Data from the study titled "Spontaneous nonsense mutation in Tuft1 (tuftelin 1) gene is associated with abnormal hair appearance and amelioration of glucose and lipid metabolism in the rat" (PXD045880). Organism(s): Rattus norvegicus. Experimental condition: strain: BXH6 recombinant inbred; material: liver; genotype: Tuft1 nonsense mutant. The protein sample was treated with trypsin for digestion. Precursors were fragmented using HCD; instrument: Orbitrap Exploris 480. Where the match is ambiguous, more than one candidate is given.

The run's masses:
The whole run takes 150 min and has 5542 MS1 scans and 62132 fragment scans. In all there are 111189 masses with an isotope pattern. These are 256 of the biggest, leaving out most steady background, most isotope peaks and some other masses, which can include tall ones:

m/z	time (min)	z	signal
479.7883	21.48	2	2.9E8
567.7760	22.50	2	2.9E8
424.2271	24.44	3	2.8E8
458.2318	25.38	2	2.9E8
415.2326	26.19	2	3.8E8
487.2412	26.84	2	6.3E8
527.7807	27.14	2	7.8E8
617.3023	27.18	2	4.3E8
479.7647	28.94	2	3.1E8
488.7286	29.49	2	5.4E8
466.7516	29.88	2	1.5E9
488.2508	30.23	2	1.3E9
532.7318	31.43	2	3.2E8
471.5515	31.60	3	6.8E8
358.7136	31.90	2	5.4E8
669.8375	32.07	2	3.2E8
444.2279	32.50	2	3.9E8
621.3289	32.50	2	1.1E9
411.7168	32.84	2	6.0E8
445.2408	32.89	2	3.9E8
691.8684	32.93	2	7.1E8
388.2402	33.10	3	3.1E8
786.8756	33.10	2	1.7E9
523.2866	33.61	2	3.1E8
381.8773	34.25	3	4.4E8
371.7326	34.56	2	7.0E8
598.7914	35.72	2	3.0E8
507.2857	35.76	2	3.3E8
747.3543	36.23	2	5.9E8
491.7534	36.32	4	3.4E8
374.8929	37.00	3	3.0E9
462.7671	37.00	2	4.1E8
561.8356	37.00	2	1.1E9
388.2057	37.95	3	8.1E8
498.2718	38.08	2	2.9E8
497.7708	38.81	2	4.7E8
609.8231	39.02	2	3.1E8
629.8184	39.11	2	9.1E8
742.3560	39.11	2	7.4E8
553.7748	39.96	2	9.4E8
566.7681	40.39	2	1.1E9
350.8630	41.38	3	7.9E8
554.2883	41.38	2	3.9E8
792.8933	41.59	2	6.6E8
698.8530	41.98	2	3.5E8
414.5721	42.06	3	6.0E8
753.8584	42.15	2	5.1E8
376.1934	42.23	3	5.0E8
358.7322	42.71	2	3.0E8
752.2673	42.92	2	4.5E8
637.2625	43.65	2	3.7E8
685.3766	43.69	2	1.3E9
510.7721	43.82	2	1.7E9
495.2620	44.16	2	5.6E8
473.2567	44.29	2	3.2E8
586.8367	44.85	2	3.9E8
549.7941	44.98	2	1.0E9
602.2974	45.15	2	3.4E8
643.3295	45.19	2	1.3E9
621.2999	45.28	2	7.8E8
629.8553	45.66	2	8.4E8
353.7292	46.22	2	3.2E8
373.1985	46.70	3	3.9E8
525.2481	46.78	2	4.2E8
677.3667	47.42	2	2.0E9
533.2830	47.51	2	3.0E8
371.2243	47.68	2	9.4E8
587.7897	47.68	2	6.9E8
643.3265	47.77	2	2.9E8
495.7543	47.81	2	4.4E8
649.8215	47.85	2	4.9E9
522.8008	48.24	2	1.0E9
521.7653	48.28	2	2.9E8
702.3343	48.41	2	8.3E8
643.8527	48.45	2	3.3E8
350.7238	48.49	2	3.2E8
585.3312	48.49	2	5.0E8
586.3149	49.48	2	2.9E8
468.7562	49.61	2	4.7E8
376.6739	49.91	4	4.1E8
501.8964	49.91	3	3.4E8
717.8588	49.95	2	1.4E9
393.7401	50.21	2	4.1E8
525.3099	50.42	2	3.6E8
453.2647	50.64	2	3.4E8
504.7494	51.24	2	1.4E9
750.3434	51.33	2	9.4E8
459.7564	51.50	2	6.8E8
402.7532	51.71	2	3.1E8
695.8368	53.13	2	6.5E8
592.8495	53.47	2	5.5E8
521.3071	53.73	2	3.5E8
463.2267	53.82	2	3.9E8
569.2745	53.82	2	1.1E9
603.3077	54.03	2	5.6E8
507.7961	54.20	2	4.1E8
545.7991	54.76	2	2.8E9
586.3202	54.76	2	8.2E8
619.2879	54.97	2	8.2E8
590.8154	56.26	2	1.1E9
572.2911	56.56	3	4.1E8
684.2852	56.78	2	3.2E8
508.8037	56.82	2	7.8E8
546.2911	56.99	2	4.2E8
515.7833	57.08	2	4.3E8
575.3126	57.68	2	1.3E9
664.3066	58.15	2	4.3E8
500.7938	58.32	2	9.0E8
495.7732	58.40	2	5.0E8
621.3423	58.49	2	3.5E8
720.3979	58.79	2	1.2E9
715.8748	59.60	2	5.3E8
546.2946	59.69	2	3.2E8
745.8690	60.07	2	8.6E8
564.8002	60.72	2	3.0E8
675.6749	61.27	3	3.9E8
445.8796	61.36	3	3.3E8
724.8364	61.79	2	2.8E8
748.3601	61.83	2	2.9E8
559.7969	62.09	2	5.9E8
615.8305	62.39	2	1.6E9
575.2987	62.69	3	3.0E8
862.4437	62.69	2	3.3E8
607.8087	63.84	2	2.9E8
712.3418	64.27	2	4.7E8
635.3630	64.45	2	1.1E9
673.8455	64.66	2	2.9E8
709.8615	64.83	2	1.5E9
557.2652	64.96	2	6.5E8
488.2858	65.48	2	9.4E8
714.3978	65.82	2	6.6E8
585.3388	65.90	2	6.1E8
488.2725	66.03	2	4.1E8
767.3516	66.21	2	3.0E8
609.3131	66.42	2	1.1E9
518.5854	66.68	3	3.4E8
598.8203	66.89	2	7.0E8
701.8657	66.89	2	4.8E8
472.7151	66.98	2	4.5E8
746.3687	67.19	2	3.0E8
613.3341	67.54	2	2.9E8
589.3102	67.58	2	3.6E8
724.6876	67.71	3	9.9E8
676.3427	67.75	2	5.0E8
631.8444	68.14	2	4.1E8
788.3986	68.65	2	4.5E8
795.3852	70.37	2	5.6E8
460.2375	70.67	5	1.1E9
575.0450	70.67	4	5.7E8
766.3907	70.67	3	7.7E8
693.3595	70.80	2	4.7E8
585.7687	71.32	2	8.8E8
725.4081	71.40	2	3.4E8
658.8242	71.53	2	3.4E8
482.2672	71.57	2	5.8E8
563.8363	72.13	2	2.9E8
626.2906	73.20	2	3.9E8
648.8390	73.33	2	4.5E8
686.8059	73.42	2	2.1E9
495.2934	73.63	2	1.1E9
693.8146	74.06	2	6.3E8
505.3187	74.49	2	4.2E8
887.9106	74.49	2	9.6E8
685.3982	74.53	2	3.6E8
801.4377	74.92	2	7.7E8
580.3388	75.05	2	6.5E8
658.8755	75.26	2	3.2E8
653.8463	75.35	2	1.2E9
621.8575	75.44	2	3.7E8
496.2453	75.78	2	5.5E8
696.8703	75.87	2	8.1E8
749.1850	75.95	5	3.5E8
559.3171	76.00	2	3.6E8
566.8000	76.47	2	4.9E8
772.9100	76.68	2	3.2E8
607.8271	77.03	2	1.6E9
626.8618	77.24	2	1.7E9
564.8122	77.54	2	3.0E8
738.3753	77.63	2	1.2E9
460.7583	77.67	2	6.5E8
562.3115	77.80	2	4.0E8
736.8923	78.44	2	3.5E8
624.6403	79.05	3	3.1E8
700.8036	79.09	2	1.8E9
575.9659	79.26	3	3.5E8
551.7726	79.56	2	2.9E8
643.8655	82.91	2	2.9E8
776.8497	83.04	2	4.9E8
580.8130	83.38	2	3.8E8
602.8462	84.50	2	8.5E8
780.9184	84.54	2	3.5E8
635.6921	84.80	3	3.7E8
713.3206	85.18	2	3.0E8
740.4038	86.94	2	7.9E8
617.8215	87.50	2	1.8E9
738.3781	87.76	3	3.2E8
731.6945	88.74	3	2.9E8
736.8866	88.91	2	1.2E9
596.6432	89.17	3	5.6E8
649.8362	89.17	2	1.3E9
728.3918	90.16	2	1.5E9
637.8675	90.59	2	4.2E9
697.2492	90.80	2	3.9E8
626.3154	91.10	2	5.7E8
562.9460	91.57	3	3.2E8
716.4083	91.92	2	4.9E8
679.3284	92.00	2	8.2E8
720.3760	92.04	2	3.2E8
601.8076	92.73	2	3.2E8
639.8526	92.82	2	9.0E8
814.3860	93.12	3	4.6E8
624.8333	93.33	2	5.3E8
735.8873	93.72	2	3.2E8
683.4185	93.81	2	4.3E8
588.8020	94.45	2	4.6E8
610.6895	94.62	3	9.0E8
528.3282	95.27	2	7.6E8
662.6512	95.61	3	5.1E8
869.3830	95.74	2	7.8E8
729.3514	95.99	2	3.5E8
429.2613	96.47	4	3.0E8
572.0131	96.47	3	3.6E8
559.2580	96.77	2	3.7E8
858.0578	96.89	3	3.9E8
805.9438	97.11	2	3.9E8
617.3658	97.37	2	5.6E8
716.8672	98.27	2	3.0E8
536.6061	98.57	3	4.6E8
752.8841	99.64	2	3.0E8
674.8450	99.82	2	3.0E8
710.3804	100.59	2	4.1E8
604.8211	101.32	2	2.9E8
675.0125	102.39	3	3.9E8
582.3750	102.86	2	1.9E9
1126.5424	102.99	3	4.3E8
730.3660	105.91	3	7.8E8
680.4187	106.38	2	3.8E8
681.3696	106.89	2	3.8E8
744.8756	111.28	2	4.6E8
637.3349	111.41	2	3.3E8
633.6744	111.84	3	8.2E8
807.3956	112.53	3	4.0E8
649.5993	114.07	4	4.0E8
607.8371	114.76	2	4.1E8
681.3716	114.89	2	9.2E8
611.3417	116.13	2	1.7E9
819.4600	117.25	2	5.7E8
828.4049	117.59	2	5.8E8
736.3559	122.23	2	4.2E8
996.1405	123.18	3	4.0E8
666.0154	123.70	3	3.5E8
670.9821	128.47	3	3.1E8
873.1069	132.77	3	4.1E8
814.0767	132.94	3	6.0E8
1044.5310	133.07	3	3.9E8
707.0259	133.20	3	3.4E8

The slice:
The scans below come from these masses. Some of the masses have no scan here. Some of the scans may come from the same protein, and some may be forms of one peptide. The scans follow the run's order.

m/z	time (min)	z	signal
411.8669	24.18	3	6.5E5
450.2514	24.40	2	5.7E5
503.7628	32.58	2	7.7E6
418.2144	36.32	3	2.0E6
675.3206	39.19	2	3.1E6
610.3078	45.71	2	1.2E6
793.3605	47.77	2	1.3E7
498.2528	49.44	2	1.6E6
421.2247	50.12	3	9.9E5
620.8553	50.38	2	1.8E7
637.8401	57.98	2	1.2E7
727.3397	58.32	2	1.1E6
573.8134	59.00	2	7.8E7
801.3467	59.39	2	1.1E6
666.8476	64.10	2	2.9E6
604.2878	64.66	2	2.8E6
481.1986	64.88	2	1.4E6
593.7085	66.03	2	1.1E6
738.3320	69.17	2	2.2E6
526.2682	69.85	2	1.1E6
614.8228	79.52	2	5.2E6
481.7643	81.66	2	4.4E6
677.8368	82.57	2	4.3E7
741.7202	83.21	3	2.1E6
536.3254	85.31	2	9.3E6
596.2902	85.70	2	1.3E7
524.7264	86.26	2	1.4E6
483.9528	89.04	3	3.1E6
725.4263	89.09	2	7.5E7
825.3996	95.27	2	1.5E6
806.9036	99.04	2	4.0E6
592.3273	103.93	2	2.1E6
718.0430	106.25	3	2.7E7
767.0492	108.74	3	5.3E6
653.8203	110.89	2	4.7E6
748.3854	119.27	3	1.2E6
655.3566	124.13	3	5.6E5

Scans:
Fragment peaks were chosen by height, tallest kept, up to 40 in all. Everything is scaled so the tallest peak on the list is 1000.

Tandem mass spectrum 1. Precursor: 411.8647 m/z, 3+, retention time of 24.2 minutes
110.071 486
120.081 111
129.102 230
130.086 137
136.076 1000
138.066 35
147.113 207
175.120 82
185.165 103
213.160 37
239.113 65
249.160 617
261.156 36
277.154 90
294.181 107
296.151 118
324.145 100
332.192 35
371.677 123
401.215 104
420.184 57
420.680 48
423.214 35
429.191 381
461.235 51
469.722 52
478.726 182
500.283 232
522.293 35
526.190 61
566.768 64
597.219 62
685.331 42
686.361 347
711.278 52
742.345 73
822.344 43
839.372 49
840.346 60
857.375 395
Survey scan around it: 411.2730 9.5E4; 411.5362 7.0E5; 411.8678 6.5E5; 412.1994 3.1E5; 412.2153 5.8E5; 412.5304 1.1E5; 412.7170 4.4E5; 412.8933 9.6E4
Peptide candidates:
* TTHQDEEVFK, probable
Marked peaks: 110.071: immonium H | 120.081: immonium F | 129.102: y1-H2O | 130.086: y1-NH3 | 147.113: y1 | 277.154: y2-NH3 | 294.181: y2 | 522.293: y4 | 566.768: y9^2

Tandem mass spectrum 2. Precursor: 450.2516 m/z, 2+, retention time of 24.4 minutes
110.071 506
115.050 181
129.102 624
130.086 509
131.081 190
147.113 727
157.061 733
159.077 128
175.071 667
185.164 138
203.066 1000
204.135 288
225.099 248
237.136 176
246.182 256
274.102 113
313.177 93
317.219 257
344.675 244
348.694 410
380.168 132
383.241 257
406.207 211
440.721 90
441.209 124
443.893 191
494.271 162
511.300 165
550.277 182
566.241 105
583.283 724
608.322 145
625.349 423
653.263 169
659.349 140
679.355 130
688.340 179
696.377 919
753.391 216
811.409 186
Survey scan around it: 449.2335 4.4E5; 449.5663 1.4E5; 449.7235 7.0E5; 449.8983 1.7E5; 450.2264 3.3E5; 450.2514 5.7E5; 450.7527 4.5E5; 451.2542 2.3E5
Peptide candidates:
* KGPQDGVAK, unlikely
Marked peaks: 129.102: y1-H2O | 130.086: y1-NH3 | 147.113: y1 | 317.219: y3 | 348.694: y7-H2O^2 | 583.283: b6 | 696.377: y7-H2O | 753.391: b8

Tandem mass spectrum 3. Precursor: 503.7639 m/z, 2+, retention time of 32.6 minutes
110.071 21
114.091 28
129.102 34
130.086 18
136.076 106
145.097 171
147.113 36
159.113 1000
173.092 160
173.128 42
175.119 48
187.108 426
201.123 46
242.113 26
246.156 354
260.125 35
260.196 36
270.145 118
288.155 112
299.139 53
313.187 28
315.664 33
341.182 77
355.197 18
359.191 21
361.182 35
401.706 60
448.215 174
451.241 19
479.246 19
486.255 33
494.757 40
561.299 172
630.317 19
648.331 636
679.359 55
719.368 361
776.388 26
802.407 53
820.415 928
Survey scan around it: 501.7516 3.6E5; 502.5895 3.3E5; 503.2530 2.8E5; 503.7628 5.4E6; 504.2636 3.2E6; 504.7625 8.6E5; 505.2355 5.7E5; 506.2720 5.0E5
Peptide candidates:
* SVTASLSDAR, confident
Marked peaks: 145.097: int(TA-CO) | 159.113: a2 | 173.092: int(TA) | 173.128: int(VT-CO) | 175.119: y1 | 187.108: b2 | 201.123: int(VT) | 242.113: int(TAS-H2O) | 246.156: y2 | 260.125: int(TAS) | 270.145: b3-H2O | 288.155: b3 | 315.664: y6-H2O^2 | 341.182: b4-H2O | 359.191: b4 | 361.182: y3 | 401.706: y8-H2O^2 | 448.215: y4 | 451.241: y9-H2O^2 | 494.757: p-H2O^2 | 561.299: y5 | 630.317: y6-H2O | 648.331: y6 | 719.368: y7 | 802.407: y8-H2O | 820.415: y8

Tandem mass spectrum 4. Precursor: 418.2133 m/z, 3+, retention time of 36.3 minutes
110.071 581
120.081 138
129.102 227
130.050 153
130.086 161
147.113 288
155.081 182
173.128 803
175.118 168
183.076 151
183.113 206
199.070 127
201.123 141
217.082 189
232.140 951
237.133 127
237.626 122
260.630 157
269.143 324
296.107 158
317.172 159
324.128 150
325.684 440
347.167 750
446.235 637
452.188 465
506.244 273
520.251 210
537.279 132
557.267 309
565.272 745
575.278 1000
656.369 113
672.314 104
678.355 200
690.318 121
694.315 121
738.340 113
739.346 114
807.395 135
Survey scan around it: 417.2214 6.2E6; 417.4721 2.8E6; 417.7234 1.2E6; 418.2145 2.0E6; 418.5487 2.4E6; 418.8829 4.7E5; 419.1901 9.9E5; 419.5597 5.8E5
Peptide candidates:
* GQHELIEVDGR, confident
Marked peaks: 110.071: immonium H | 175.118: y1 | 232.140: y2 | 347.167: y3 | 446.235: y4 | 452.188: b4 | 537.279: a5 | 557.267: y5-H2O | 565.272: b5 | 575.278: y5 | 678.355: b6 | 807.395: b7

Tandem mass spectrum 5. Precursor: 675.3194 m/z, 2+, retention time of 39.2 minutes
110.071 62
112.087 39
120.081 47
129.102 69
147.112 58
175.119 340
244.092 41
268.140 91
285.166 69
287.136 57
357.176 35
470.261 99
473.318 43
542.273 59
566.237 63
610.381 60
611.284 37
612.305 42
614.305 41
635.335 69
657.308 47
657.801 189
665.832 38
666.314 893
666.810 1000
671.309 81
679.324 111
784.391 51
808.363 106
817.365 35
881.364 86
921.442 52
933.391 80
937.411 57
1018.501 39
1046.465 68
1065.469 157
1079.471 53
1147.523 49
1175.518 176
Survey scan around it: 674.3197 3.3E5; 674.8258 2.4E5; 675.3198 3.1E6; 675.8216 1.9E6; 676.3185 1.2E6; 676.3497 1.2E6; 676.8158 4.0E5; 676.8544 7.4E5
Peptide candidates:
* QRQEELC(+45.99)LER, confident
Marked peaks: 112.087: immonium R-NH3 | 175.119: y1 | 268.140: b2-NH3 | 285.166: b2 | 287.136: y2-NH3 | 542.273: b4 | 566.237: y4 | 611.284: y9^2 | 666.314: p-H2O^2 | 666.810: p-NH3^2 | 671.309: b5 | 679.324: y5 | 784.391: b6 | 808.363: y6 | 933.391: b7 | 937.411: y7 | 1046.465: b8 | 1065.469: y8 | 1147.523: a9 | 1175.518: b9

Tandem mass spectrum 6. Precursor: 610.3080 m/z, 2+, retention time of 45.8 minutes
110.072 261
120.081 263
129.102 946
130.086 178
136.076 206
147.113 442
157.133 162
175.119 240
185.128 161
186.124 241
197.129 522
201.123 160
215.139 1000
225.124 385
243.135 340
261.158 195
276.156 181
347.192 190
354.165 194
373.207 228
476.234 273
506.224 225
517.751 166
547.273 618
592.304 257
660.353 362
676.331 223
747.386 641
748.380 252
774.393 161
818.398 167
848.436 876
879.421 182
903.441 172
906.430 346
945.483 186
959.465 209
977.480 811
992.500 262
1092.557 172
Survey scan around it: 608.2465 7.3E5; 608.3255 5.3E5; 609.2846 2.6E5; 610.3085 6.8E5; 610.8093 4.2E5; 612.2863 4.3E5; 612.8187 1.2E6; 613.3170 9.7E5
Peptide candidates:
* ELETSLAEAEK, confident
Marked peaks: 129.102: y1-H2O | 130.086: y1-NH3 | 147.113: y1 | 157.133: int(LA-CO) | 185.128: int(LA) | 201.123: int(SL) | 215.139: a2 | 225.124: b2-H2O | 243.135: b2 | 276.156: y2 | 347.192: y3 | 354.165: b3-H2O | 373.207: int(TSLA) | 476.234: y4 | 547.273: y5 | 660.353: y6 | 747.386: y7 | 848.436: y8 | 959.465: y9-H2O | 977.480: y9

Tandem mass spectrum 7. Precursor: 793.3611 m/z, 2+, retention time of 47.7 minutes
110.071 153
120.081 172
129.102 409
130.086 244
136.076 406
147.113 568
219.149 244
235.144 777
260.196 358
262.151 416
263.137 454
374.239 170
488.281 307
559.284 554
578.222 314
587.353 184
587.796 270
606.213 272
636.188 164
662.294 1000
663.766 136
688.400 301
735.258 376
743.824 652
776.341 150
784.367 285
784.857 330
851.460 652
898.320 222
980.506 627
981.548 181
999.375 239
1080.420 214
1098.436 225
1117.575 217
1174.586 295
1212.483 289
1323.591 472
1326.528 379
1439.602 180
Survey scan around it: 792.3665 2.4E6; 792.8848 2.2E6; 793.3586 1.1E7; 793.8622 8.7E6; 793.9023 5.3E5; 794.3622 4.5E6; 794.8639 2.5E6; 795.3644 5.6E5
Peptide candidates:
* VYC(+45.99)GHEYTVNNLK, confident
Marked peaks: 110.071: immonium H | 129.102: y1-H2O | 130.086: y1-NH3 | 136.076: immonium Y | 147.113: y1 | 235.144: a2 | 260.196: y2 | 263.137: b2 | 374.239: y3 | 488.281: y4 | 559.284: y9^2 | 578.222: a5 | 587.353: y5 | 587.796: y10^2 | 606.213: b5 | 662.294: y11^2 | 663.766: b11^2 | 688.400: y6 | 735.258: b6 | 743.824: y12^2 | 784.857: p-NH3^2 | 851.460: y7 | 898.320: b7 | 980.506: y8 | 999.375: b8 | 1080.420: b9-H2O | 1098.436: b9 | 1117.575: y9 | 1174.586: y10 | 1212.483: b10 | 1323.591: y11 | 1326.528: b11 | 1439.602: b12

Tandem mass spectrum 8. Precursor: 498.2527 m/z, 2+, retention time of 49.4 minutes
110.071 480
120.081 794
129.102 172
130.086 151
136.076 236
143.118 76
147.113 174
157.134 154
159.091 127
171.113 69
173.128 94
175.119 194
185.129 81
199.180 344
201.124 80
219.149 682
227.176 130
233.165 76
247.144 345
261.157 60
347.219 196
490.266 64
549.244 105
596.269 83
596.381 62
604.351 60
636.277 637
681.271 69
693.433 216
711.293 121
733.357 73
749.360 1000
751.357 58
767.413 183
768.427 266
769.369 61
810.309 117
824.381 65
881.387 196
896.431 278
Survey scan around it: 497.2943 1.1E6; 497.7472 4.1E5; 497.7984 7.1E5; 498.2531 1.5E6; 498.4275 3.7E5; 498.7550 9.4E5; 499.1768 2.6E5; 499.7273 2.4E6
Peptide candidates:
* VFLSNMER, confident
Marked peaks: 120.081: immonium F | 173.128: int(LS-CO) | 175.119: y1 | 201.124: int(LS) | 219.149: a2 | 247.144: b2 | 549.244: y4 | 636.277: y5 | 749.360: y6 | 896.431: y7

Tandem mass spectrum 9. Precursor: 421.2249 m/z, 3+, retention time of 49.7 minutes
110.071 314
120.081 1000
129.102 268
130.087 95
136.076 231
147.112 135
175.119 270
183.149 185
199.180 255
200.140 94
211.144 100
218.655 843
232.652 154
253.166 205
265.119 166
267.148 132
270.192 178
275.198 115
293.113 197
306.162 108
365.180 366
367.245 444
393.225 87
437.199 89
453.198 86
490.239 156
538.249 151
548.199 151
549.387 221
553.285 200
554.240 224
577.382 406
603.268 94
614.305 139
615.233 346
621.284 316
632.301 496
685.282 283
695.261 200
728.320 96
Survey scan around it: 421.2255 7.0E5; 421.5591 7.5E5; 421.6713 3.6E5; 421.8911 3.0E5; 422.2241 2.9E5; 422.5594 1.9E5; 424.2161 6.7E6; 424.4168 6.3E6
Peptide candidates:
* LRPPIMTM(+15.99)MR, possible
* LRPPIM(+15.99)TMMR, possible
* LRPPIMTMM(+15.99)R, unlikely
Localization is not certain.
Marked peaks, taking the likeliest candidate: 175.119: y1 | 232.652: b4^2 | 253.166: b2-NH3 | 270.192: b2 | 306.162: y2 | 367.245: b3 | 453.198: y3 | 549.387: a5 | 554.240: y4 | 577.382: b5 | 621.284: y5-CH4SO | 685.282: y5

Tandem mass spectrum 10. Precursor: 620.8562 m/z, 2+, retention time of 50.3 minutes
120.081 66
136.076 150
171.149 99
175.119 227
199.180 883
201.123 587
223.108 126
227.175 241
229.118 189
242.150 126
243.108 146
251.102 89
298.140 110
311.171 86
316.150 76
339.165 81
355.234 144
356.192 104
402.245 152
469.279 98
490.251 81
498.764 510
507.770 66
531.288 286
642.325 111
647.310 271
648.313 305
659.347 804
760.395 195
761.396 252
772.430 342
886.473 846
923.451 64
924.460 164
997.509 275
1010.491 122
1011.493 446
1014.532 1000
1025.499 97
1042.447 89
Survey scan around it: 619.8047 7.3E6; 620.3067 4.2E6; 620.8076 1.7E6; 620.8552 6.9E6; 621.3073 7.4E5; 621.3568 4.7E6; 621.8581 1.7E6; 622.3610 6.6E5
Peptide candidates:
* LIQNIQENIR, confident
Marked peaks: 175.119: y1 | 199.180: a2 | 227.175: b2 | 242.150: int(IQ) | 243.108: int(QN) | 355.234: b3 | 356.192: int(IQN) | 402.245: y3 | 469.279: b4 | 498.764: y8-H2O^2 | 507.770: y8^2 | 531.288: y4 | 642.325: y5-NH3 | 659.347: y5 | 772.430: y6 | 886.473: y7 | 997.509: y8-NH3 | 1014.532: y8

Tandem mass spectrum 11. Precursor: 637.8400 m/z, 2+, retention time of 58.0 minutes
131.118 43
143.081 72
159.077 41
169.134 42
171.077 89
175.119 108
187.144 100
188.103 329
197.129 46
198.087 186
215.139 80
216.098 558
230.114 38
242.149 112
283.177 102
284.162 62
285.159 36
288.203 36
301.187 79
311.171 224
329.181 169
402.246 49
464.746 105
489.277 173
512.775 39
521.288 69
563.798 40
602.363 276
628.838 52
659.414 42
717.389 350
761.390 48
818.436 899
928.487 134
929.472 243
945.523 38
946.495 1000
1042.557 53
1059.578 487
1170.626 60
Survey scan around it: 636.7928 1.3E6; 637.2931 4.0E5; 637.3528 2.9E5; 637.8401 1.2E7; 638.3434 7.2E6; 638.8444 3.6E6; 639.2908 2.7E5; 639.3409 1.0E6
Peptide candidates:
* NTLQTDLSNIR, confident
Marked peaks: 175.119: y1 | 187.144: int(TL-CO) | 188.103: a2 | 197.129: int(TL-H2O) | 198.087: b2-H2O | 215.139: int(TL) | 216.098: b2 | 230.114: int(QT) | 242.149: int(LQ) | 288.203: y2 | 301.187: a3 | 311.171: b3-H2O | 329.181: b3 | 402.246: y3 | 464.746: y8-H2O^2 | 489.277: y4 | 521.288: y9-H2O^2 | 602.363: y5 | 628.838: p-H2O^2 | 717.389: y6 | 818.436: y7 | 928.487: y8-H2O | 929.472: y8-NH3 | 946.495: y8 | 1042.557: y9-NH3 | 1059.578: y9

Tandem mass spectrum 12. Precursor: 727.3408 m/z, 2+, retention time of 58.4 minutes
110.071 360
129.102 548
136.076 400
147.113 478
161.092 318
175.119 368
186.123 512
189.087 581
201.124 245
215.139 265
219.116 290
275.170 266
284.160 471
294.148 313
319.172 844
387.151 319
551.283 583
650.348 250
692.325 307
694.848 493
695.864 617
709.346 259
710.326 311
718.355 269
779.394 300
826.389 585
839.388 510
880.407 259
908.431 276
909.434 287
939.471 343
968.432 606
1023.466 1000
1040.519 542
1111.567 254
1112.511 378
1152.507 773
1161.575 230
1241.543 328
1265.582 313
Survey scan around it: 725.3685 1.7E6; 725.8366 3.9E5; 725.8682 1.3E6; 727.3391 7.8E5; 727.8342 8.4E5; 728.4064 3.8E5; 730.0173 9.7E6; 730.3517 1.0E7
Peptide candidates:
* TSLEDEEVFEQK, confident
Marked peaks: 129.102: y1-H2O | 147.113: y1 | 161.092: a2 | 189.087: b2 | 275.170: y2 | 284.160: b3-H2O | 551.283: y4 | 650.348: y5 | 779.394: y6 | 908.431: y7 | 909.434: y7 M+1 | 1023.466: y8 | 1152.507: y9 | 1265.582: y10

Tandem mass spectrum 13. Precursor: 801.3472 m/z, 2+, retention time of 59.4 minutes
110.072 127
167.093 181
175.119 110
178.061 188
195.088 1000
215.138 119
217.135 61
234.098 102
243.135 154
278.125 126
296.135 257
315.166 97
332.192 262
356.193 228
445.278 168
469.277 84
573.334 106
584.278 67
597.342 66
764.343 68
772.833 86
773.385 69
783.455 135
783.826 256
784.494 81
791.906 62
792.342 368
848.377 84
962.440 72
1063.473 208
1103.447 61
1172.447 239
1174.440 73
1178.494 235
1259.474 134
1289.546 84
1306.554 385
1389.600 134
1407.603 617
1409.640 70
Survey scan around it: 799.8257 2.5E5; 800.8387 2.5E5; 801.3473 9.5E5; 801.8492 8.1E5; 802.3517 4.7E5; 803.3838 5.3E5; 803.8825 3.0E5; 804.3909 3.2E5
Peptide candidates:
* GHTQDTNTYFLC(+45.99)R, confident
Marked peaks: 110.072: immonium H | 167.093: a2 | 175.119: y1 | 195.088: b2 | 278.125: b3-H2O | 296.135: b3 | 772.833: y12^2 | 792.342: p-H2O^2 | 848.377: y6 | 1063.473: y8 | 1178.494: y9 | 1306.554: y10 | 1389.600: y11-H2O | 1407.603: y11

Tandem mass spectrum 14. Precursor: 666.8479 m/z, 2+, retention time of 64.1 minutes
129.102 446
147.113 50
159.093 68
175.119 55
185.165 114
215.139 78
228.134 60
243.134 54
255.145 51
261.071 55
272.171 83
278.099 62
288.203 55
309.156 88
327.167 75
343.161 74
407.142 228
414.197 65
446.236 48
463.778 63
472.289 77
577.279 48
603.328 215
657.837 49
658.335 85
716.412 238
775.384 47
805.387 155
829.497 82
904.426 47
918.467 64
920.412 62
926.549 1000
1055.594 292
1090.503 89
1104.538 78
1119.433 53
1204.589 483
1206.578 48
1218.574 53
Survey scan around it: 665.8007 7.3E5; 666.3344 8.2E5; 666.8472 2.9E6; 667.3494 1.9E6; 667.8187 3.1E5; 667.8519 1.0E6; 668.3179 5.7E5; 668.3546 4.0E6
Peptide candidates:
* KC(+45.99)EPIIMTVPR, confident
Marked peaks: 175.119: y1 | 255.145: y2-NH3 | 261.071: b2-NH3 | 272.171: y2 | 278.099: b2 | 407.142: b3 | 463.778: y8^2 | 472.289: y4 | 603.328: y5 | 657.837: p-H2O^2 | 658.335: p-NH3^2 | 716.412: y6 | 829.497: y7 | 926.549: y8 | 1055.594: y9 | 1204.589: y10
Likely also present: INDAIDLMNQGK, 2+, precursor 666.34. Ions: 147.113: y1 | 228.134: b2 | 343.161: b3 | 414.197: b4 | 446.236: y4 | 577.279: y5 | 805.387: y7 | 918.467: y8 | 1104.538: y10 | 1218.574: y11

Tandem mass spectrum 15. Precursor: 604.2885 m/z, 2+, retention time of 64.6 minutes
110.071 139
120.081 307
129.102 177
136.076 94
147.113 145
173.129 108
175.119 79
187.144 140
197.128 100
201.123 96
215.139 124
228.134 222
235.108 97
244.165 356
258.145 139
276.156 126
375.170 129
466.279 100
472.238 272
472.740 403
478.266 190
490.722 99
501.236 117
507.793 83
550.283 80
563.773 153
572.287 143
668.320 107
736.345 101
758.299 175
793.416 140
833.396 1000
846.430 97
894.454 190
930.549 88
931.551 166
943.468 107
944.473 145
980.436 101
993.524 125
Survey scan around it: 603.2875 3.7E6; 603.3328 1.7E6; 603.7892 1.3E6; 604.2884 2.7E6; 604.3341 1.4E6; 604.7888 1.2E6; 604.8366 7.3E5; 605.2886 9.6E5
Peptide candidates:
* LNM(+15.99)PGELC(+45.99)IR, confident
Marked peaks: 175.119: y1 | 228.134: b2 | 375.170: b3 | 490.722: y8^2 | 550.283: y4 | 572.287: p-CH4SO^2 | 736.345: y6 | 833.396: y7 | 980.436: y8

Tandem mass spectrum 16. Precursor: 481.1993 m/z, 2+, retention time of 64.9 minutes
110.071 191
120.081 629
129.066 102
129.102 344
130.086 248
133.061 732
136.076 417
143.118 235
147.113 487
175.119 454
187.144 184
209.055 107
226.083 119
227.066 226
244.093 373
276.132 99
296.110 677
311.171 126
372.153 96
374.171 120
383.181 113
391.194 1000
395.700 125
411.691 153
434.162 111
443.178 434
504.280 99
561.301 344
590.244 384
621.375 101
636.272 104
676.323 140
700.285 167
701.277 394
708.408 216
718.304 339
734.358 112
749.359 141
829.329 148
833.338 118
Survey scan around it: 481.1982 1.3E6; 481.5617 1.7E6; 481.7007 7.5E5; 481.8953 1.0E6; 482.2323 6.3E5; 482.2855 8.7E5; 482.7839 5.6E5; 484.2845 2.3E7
Peptide candidates:
* DQQFFC(+45.99)K, confident
Marked peaks: 120.081: immonium F | 129.102: y1-H2O | 130.086: y1-NH3 | 147.113: y1 | 226.083: b2-H2O | 227.066: b2-NH3 | 244.093: b2 | 276.132: int(QF) | 296.110: y2 | 372.153: b3 | 443.178: y3 | 590.244: y4 | 701.277: y5-NH3 | 718.304: y5 | 829.329: y6-NH3

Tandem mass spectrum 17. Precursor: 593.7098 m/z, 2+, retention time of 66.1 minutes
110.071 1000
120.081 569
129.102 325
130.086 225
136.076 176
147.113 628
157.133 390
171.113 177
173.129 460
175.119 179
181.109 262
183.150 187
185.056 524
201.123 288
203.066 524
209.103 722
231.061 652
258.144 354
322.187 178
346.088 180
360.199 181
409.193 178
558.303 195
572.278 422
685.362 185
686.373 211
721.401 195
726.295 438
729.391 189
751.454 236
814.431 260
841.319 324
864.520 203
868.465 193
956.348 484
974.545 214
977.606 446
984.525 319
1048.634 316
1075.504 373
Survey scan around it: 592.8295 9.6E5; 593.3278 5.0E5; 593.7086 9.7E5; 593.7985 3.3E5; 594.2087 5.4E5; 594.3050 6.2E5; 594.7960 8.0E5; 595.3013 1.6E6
Peptide candidates:
* DDDDMGEC(+45.99)LK, confident
Marked peaks: 129.102: y1-H2O | 130.086: y1-NH3 | 147.113: y1 | 203.066: a2 | 231.061: b2 | 346.088: b3 | 409.193: y3 | 726.295: y6 | 841.319: y7 | 956.348: y8
Likely also present: SLGLQLPDGQR, 2+, precursor 592.33. Ions: 175.119: y1 | 201.123: b2 | 258.144: b3 | 360.199: y3 | 572.278: y5 | 685.362: y6

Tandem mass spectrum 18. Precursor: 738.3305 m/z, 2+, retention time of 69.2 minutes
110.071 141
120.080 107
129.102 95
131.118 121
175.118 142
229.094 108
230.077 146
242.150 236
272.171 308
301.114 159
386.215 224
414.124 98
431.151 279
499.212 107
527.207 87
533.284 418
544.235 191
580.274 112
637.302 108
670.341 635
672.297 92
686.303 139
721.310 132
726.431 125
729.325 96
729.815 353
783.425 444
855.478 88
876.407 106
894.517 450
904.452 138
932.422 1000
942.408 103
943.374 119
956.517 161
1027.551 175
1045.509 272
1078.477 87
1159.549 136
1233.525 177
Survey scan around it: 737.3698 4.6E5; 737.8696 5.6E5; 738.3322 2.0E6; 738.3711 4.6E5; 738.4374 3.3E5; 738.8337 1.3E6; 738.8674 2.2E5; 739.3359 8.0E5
Peptide candidates:
* DSNNLC(+45.99)LHFNPR, confident
Marked peaks: 110.071: immonium H | 120.080: immonium F | 175.118: y1 | 229.094: int(NN) | 272.171: y2 | 386.215: y3 | 414.124: b4-NH3 | 431.151: b4 | 527.207: b5-NH3 | 533.284: y4 | 544.235: b5 | 580.274: y9^2 | 637.302: y10^2 | 670.341: y5 | 672.297: y11-NH3^2 | 729.325: p-H2O^2 | 729.815: p-NH3^2 | 783.425: y6 | 932.422: y7 | 943.374: b8 | 1045.509: y8 | 1159.549: y9

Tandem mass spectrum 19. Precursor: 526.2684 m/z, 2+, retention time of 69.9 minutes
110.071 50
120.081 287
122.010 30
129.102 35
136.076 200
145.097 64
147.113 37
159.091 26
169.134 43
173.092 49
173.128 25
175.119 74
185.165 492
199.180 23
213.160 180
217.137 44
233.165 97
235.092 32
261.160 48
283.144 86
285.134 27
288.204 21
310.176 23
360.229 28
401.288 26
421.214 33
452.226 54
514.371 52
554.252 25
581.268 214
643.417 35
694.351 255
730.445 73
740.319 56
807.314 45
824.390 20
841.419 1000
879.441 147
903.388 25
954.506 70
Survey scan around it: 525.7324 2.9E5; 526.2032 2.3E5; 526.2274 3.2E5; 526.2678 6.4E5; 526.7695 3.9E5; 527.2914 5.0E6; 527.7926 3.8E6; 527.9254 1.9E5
Peptide candidates:
* ATC(+45.99)SEIILR, probable
Marked peaks: 145.097: a2 | 173.092: b2 | 175.119: y1 | 288.204: y2 | 401.288: y3 | 514.371: y4 | 643.417: y5 | 730.445: y6 | 879.441: y7

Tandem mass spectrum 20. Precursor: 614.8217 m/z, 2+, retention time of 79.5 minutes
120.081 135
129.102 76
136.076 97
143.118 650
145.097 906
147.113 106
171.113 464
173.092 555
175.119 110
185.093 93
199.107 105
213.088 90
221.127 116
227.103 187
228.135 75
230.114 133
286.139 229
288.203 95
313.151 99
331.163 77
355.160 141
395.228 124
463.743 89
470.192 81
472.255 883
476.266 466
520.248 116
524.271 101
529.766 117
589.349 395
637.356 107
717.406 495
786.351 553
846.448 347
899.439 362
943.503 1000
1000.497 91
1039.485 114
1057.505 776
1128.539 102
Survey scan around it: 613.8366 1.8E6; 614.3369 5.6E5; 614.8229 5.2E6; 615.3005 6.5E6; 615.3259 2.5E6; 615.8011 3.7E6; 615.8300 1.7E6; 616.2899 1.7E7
Peptide candidates:
* GLDPEQLGMLR, confident
Marked peaks: 143.118: a2 | 171.113: b2 | 175.119: y1 | 185.093: int(DP-CO) | 199.107: int(PE-CO) | 213.088: int(DP) | 227.103: int(PE) | 286.139: b3 | 288.203: y2 | 355.160: int(PEQ) | 463.743: y8-NH3^2 | 472.255: y8^2 | 476.266: y4 | 529.766: y9^2 | 589.349: y5 | 717.406: y6 | 846.448: y7 | 943.503: y8

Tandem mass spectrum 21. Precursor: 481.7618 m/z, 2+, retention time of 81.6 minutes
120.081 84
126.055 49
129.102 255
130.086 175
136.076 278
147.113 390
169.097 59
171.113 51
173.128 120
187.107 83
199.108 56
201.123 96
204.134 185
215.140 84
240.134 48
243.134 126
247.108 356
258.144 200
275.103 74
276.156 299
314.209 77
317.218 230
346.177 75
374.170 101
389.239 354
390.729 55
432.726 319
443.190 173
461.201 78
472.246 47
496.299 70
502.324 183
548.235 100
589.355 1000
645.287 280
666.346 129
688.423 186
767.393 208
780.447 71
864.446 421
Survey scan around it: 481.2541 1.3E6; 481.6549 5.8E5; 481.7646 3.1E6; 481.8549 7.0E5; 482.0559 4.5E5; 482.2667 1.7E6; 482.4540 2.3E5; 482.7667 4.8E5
Peptide candidates:
* (-17.03)-QYVSIIEK, confident
Marked peaks: 129.102: y1-H2O | 130.086: y1-NH3 | 136.076: immonium Y | 147.113: y1 | 169.097: int(VS-H2O) | 173.128: int(SI-CO) | 187.107: int(VS) | 201.123: int(SI) | 215.140: int(IE-CO) | 243.134: int(IE) | 247.108: a2 | 258.144: y2-H2O | 275.103: b2 | 276.156: y2 | 314.209: int(SII) | 346.177: a3 | 374.170: b3 | 389.239: y3 | 443.190: b4-H2O | 461.201: b4 | 502.324: y4 | 589.355: y5 | 688.423: y6

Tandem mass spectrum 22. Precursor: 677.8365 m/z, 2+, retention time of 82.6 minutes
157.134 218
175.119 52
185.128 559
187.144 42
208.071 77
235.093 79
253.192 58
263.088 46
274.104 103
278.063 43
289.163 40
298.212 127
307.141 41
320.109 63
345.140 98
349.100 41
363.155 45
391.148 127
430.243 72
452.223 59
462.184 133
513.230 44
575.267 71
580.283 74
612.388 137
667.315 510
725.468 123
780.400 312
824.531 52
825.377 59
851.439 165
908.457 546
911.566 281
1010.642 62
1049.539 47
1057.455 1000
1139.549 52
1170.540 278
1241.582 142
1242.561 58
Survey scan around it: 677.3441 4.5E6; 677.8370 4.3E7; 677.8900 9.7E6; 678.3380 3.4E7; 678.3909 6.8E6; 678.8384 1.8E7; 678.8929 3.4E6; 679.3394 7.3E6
Peptide candidates:
* IAIC(+45.99)GAISQYNR, confident
Marked peaks: 157.134: a2 | 175.119: y1 | 185.128: b2 | 235.093: int(IC(+45.99)-CO) | 263.088: int(IC(+45.99)) | 278.063: int(C(+45.99)GA) | 289.163: y2 | 298.212: b3 | 320.109: int(IC(+45.99)G) | 391.148: int(AIC(+45.99)G) | 452.223: y3 | 575.267: b6 | 580.283: y4 | 667.315: y5 | 780.400: y6 | 851.439: y7 | 908.457: y8 | 1057.455: y9 | 1170.540: y10 | 1241.582: y11
Likely also present: SADAVSVIPVLQR, 2+, precursor 677.89. Ions: 274.104: b3 | 345.140: b4 | 725.468: y6 | 824.531: y7 | 911.566: y8 | 1010.642: y9

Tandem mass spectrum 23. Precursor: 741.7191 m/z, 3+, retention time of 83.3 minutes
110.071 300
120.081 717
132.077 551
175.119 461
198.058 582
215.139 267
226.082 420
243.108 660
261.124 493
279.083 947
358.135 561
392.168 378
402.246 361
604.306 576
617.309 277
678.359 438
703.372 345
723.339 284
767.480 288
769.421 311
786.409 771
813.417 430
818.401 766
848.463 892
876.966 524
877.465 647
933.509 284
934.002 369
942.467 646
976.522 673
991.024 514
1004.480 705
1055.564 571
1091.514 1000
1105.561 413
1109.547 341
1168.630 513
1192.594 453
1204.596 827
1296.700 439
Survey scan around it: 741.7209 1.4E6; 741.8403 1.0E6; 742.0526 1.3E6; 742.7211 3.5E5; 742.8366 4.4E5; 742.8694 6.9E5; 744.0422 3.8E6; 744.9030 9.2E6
Peptide candidates:
* NQDLSQQLQLLEAEHSTLR, confident
Marked peaks: 110.071: immonium H | 175.119: y1 | 226.082: b2-NH3 | 243.108: b2 | 358.135: b3 | 769.421: y13^2 | 813.417: y7 | 876.966: y15^2 | 877.465: y15^2 M+1 | 933.509: y16^2 | 942.467: y8 | 991.024: y17^2 | 1168.630: y10 | 1296.700: y11
Likely also present: GSFSEQGINEFLR, 2+, precursor 742.37. Ions: 678.359: y5 | 848.463: y7 | 976.522: y8 | 1105.561: y9 | 1192.594: y10

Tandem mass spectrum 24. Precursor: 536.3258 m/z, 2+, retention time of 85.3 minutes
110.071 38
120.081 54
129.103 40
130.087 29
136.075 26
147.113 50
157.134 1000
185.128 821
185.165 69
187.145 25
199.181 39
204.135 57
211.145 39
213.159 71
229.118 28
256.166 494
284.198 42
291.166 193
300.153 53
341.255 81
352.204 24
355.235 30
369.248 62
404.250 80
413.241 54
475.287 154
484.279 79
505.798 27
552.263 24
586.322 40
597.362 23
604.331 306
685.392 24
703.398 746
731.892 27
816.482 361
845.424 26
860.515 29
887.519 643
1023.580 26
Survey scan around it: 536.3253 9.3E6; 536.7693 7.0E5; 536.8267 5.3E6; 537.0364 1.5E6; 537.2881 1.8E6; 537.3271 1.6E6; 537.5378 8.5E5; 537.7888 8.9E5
Peptide candidates:
* LAALVLQESK, probable
Marked peaks: 129.103: y1-H2O | 130.087: y1-NH3 | 147.113: y1 | 157.134: a2 | 185.128: b2 | 185.165: int(LV-CO) | 213.159: int(LV) | 256.166: b3 | 284.198: int(ALV) | 341.255: a4 | 352.204: y6^2 | 355.235: int(AALV) | 369.248: b4 | 586.322: y5-H2O | 604.331: y5 | 685.392: y6-H2O | 703.398: y6 | 816.482: y7 | 887.519: y8

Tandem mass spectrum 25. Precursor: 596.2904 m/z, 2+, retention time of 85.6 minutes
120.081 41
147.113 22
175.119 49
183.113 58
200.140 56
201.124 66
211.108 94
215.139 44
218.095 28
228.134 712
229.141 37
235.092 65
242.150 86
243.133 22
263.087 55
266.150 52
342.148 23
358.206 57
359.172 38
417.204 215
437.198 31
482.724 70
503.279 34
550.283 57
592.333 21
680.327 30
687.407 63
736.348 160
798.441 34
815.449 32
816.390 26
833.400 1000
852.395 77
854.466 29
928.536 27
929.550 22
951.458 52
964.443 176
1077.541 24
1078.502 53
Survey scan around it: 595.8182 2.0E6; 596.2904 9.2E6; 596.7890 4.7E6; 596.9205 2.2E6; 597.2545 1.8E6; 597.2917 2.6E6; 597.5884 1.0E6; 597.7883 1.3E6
Compared with scan 15, this peptide measures about 16.00 Da lighter. The peaks in common include scan 15's b2, y1, y4, y6 and y7. Shifted by that mass, divided by the ion's charge: scan 15's b3 to 359.172, y8 to 964.443, y8^2 to 482.724.
Peptide candidates:
* LNMPGELC(+45.99)IR, confident
Marked peaks: 175.119: y1 | 200.140: a2 | 211.108: b2-NH3 | 215.139: int(EL-CO) | 228.134: b2 | 235.092: int(LC(+45.99)-CO) | 243.133: int(EL) | 263.087: int(LC(+45.99)) | 342.148: b3-NH3 | 359.172: b3 | 417.204: y7^2 | 437.198: y3 | 482.724: y8^2 | 550.283: y4 | 736.348: y6 | 833.400: y7 | 964.443: y8

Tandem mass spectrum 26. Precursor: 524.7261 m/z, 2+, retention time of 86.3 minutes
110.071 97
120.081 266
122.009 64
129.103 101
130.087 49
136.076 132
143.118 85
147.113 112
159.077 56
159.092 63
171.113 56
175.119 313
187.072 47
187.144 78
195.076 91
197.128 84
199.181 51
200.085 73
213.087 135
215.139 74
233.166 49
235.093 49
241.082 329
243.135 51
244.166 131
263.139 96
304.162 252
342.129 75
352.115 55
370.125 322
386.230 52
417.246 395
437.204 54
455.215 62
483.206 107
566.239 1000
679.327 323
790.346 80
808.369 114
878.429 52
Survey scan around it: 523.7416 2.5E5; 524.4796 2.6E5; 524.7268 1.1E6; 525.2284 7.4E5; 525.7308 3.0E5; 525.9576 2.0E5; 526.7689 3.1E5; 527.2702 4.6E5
Against scan 5, this peptide measures about 301.19 Da lighter. Recurring here: scan 5's y1, y4, y5 and y6. Moved by the same mass: scan 5's b4 to 241.082 (b2 here), b5 to 370.125 (b3 here), b6 to 483.206 (b4 here).
Peptide candidates:
* (-17.03)-QEELC(+45.99)LER, confident
Marked peaks: 175.119: y1 | 213.087: a2 | 215.139: int(EL-CO) | 241.082: b2 | 243.135: int(EL) | 304.162: y2 | 342.129: a3 | 352.115: b3-H2O | 370.125: b3 | 417.246: y3 | 455.215: a4 | 483.206: b4 | 566.239: y4 | 679.327: y5 | 808.369: y6

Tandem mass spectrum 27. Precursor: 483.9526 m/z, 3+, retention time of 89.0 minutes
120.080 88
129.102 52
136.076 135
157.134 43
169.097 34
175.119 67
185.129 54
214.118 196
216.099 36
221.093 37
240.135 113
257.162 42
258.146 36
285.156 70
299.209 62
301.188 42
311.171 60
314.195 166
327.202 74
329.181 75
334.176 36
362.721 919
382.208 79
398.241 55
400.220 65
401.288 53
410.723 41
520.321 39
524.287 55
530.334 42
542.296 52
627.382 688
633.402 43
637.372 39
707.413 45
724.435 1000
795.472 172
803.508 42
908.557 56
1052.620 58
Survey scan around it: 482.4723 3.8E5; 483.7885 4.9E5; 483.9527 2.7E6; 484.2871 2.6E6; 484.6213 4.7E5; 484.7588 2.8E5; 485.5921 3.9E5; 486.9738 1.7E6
Peptide candidates:
* GGVIAGSLAPPELIR, confident
Marked peaks: 157.134: int(IA-CO) | 169.097: int(AP) | 175.119: y1 | 185.129: int(IA) | 214.118: b3 | 216.099: int(AGS) | 240.135: int(GSL-H2O) | 258.146: int(GSL) | 299.209: a4 | 314.195: y5^2 | 327.202: b4 | 329.181: int(IAGS) | 362.721: y6^2 | 398.241: b5 | 401.288: y3 | 524.287: b7-H2O | 530.334: y4 | 542.296: b7 | 627.382: y5 | 637.372: b8-H2O | 707.413: y6-NH3 | 724.435: y6 | 795.472: y7 | 908.557: y8 | 1052.620: y10

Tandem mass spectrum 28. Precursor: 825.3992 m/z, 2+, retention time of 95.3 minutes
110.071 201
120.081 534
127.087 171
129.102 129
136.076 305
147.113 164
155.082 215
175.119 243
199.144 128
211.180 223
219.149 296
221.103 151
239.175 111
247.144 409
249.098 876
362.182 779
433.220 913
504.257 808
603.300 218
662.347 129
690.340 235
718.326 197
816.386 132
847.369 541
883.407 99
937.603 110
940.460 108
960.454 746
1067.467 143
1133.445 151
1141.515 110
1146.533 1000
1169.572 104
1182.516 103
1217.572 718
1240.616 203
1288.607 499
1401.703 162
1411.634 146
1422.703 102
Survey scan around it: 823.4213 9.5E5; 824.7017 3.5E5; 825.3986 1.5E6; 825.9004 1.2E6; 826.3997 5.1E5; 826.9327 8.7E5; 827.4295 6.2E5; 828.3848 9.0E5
Peptide candidates:
* (-17.03)-QHLAAWIEDQNWR, confident
Marked peaks: 110.071: immonium H | 175.119: y1 | 221.103: a2 | 249.098: b2 | 362.182: b3 | 433.220: b4 | 504.257: b5 | 603.300: y4 | 690.340: b6 | 718.326: y5 | 816.386: p-H2O^2 | 847.369: y6 | 960.454: y7 | 1146.533: y8 | 1217.572: y9 | 1288.607: y10 | 1401.703: y11

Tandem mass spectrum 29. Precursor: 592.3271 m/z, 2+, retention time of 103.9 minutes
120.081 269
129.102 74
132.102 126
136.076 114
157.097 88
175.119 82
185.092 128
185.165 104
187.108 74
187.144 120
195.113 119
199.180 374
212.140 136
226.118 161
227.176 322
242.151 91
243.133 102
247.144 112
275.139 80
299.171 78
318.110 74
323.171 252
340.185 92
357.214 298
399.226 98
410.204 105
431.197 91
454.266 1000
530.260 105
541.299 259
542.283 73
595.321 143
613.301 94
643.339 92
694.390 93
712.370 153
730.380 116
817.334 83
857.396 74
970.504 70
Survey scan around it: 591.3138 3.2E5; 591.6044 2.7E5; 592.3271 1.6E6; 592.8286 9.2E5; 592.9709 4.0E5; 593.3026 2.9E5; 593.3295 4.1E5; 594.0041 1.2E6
Peptide candidates:
* ILMDAVSPPQI, confident
Marked peaks: 132.102: y1 | 157.097: int(SP-CO) | 185.092: int(SP) | 187.108: int(VS) | 195.113: int(PP) | 199.180: a2 | 226.118: int(PQ) | 227.176: b2 | 242.151: y2-H2O | 243.133: y2-NH3 | 318.110: int(MDA) | 323.171: int(PPQ) | 340.185: y3-NH3 | 357.214: y3 | 410.204: int(SPPQ) | 431.197: int(LMDA) | 454.266: y4 | 541.299: y5 | 712.370: b7-H2O | 730.380: b7

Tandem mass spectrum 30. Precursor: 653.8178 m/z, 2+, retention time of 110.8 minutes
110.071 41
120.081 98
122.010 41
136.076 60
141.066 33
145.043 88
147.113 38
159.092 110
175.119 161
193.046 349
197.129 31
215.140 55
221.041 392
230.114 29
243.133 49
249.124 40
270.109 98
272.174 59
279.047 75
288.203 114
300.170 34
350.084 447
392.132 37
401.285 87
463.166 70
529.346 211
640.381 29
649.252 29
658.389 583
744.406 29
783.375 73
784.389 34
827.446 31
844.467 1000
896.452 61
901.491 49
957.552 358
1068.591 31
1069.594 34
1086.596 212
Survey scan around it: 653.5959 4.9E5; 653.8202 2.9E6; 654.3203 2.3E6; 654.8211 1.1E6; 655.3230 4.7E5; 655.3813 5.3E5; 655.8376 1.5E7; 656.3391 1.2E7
Peptide candidates:
* AC(+45.99)ELWEQILR, confident
Marked peaks: 159.092: immonium W | 175.119: y1 | 193.046: a2 | 215.140: int(EL-CO) | 221.041: b2 | 243.133: int(EL) | 272.174: int(LW-CO) | 279.047: int(C(+45.99)E) | 288.203: y2 | 300.170: int(LW) | 350.084: b3 | 392.132: int(C(+45.99)EL) | 401.285: y3 | 463.166: b4 | 529.346: y4 | 640.381: y5-H2O | 649.252: b5 | 658.389: y5 | 827.446: y6-NH3 | 844.467: y6 | 957.552: y7 | 1068.591: y8-H2O | 1069.594: y8-H2O M+1 | 1086.596: y8

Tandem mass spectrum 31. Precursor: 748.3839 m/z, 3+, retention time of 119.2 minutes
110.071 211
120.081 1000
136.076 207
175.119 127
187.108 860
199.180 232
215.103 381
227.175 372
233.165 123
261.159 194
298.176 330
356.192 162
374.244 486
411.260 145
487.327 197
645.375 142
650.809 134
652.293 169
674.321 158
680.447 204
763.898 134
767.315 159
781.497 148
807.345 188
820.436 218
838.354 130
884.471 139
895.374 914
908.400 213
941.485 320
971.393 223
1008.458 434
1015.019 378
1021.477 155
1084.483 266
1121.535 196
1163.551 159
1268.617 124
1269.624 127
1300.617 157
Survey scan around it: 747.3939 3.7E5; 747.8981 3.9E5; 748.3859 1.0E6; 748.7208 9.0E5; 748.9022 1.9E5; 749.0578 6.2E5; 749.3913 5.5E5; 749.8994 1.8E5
Peptide candidates:
* DVFNQLLIHAALTC(+45.99)TSSVHK, confident
Marked peaks: 110.071: immonium H | 120.081: immonium F | 187.108: a2 | 199.180: int(LL-CO) | 215.103: b2 | 227.175: int(LL) | 356.192: int(NQL) | 650.809: y12^2 | 763.898: y14^2 | 807.345: y7 | 820.436: y15^2 | 884.471: y16^2 | 908.400: y8 | 941.485: y17^2 | 1015.019: y18^2 | 1021.477: y9 | 1163.551: y11 | 1300.617: y12

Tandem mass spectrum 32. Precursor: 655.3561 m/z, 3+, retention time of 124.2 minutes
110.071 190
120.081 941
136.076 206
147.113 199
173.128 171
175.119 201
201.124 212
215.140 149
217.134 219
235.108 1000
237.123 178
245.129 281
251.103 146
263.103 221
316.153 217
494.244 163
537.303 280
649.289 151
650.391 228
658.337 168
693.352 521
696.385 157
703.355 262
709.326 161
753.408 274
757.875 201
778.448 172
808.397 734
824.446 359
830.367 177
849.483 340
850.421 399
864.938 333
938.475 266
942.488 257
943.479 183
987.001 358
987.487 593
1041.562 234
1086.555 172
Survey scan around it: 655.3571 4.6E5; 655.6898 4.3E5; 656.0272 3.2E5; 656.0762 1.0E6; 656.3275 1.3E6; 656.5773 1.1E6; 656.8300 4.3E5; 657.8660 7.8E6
Peptide candidates:
* ELQQSLDSTLAQLAAFTK, probable
Marked peaks: 120.081: immonium F | 147.113: y1 | 215.140: a2 | 537.303: y5 | 650.391: y6 | 778.448: y7 | 849.483: y8

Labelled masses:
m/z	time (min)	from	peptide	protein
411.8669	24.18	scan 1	TTHQDEEVFK	Ube4b
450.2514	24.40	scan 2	KGPQDGVAK (only a guess)	Ttc17, if the peptide is right
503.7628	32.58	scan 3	SVTASLSDAR	Sec24a
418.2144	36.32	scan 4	GQHELIEVDGR	Dsg2
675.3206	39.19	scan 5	QRQEELC(+45.99)LER	Rbp4
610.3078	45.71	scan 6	ELETSLAEAEK	Golgb1
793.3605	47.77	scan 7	VYC(+45.99)GHEYTVNNLK	Hagh
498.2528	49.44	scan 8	VFLSNMER	Impa2
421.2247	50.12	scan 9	LRPPIMTM(+15.99)MR (site uncertain)	Cyp51a1
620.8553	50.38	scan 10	LIQNIQENIR	Irgm
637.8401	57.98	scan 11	NTLQTDLSNIR	Irgm
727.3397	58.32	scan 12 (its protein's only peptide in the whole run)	TSLEDEEVFEQK	Trmu (rests on one peptide)
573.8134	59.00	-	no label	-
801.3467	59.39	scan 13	GHTQDTNTYFLC(+45.99)R	FAD synthase (A6J6F7)
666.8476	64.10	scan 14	KC(+45.99)EPIIMTVPR	Coro1c
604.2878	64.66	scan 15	LNM(+15.99)PGELC(+45.99)IR	Acsf2
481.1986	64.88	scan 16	DQQFFC(+45.99)K	Stat2
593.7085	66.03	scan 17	DDDDMGEC(+45.99)LK	Irgm
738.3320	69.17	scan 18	DSNNLC(+45.99)LHFNPR	Lgals1
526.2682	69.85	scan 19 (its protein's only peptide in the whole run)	ATC(+45.99)SEIILR	Pigx (rests on one peptide)
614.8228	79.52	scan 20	GLDPEQLGMLR	Stat2
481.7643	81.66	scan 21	(-17.03)-QYVSIIEK	Cyp51a1
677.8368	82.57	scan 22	IAIC(+45.99)GAISQYNR	Ptgr1
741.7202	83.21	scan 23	NQDLSQQLQLLEAEHSTLR	Golgb1
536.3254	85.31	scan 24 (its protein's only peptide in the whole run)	LAALVLQESK	Frmd4b (rests on one peptide)
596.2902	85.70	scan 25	LNMPGELC(+45.99)IR	Acsf2
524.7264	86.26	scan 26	(-17.03)-QEELC(+45.99)LER	Rbp4
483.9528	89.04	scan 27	GGVIAGSLAPPELIR	Acsf2
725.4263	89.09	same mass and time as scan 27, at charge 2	GGVIAGSLAPPELIR	Acsf2
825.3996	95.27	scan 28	(-17.03)-QHLAAWIEDQNWR	Stat2
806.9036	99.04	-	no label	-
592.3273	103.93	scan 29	ILMDAVSPPQI	Irgm
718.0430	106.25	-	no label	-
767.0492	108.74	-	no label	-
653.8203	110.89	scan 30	AC(+45.99)ELWEQILR	Ttc38
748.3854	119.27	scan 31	DVFNQLLIHAALTC(+45.99)TSSVHK	Ttc38
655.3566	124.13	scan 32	ELQQSLDSTLAQLAAFTK	Golgb1

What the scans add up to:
- Scans 5 and 26: 2 peptides of Retinol-binding protein 4 (Rbp4, P04916). These scans cover residues 172-181 of its 201 residues.
- Scans 6, 23 and 32: 3 peptides of Golgin B1 (Golgb1, G3V6A8). These scans cover residues 295-313, 760-770 and 2152-2169 of its 3228 residues.
- Scans 9 and 21: 2 peptides of Lanosterol 14-alpha demethylase (Cyp51a1, Q64654). These scans cover residues 170-177 and 373-382 of its 503 residues.
- Scans 10, 11, 17 and 29: 4 peptides of Immunity-related GTPase family M protein (Irgm, Q6AYC2). These scans cover residues 208-217, 248-258, 298-307 and 401-411 of its 411 residues.
- Scans 15, 25 and 27: 2 peptides of Medium-chain acyl-CoA ligase ACSF2, mitochondrial (Acsf2, Q499N5). These scans cover residues 379-393 and 455-464 of its 615 residues.
- Scans 16, 20 and 28: 3 peptides of Signal transducer and activator of transcription (Stat2, Q5XI26). These scans cover residues 33-45, 481-487 and 511-521 of its 842 residues.
- Scans 30 and 31: 2 peptides of Tetratricopeptide repeat protein 38 (Ttc38, D4ACL2). These scans cover residues 170-179 and 459-478 of its 512 residues.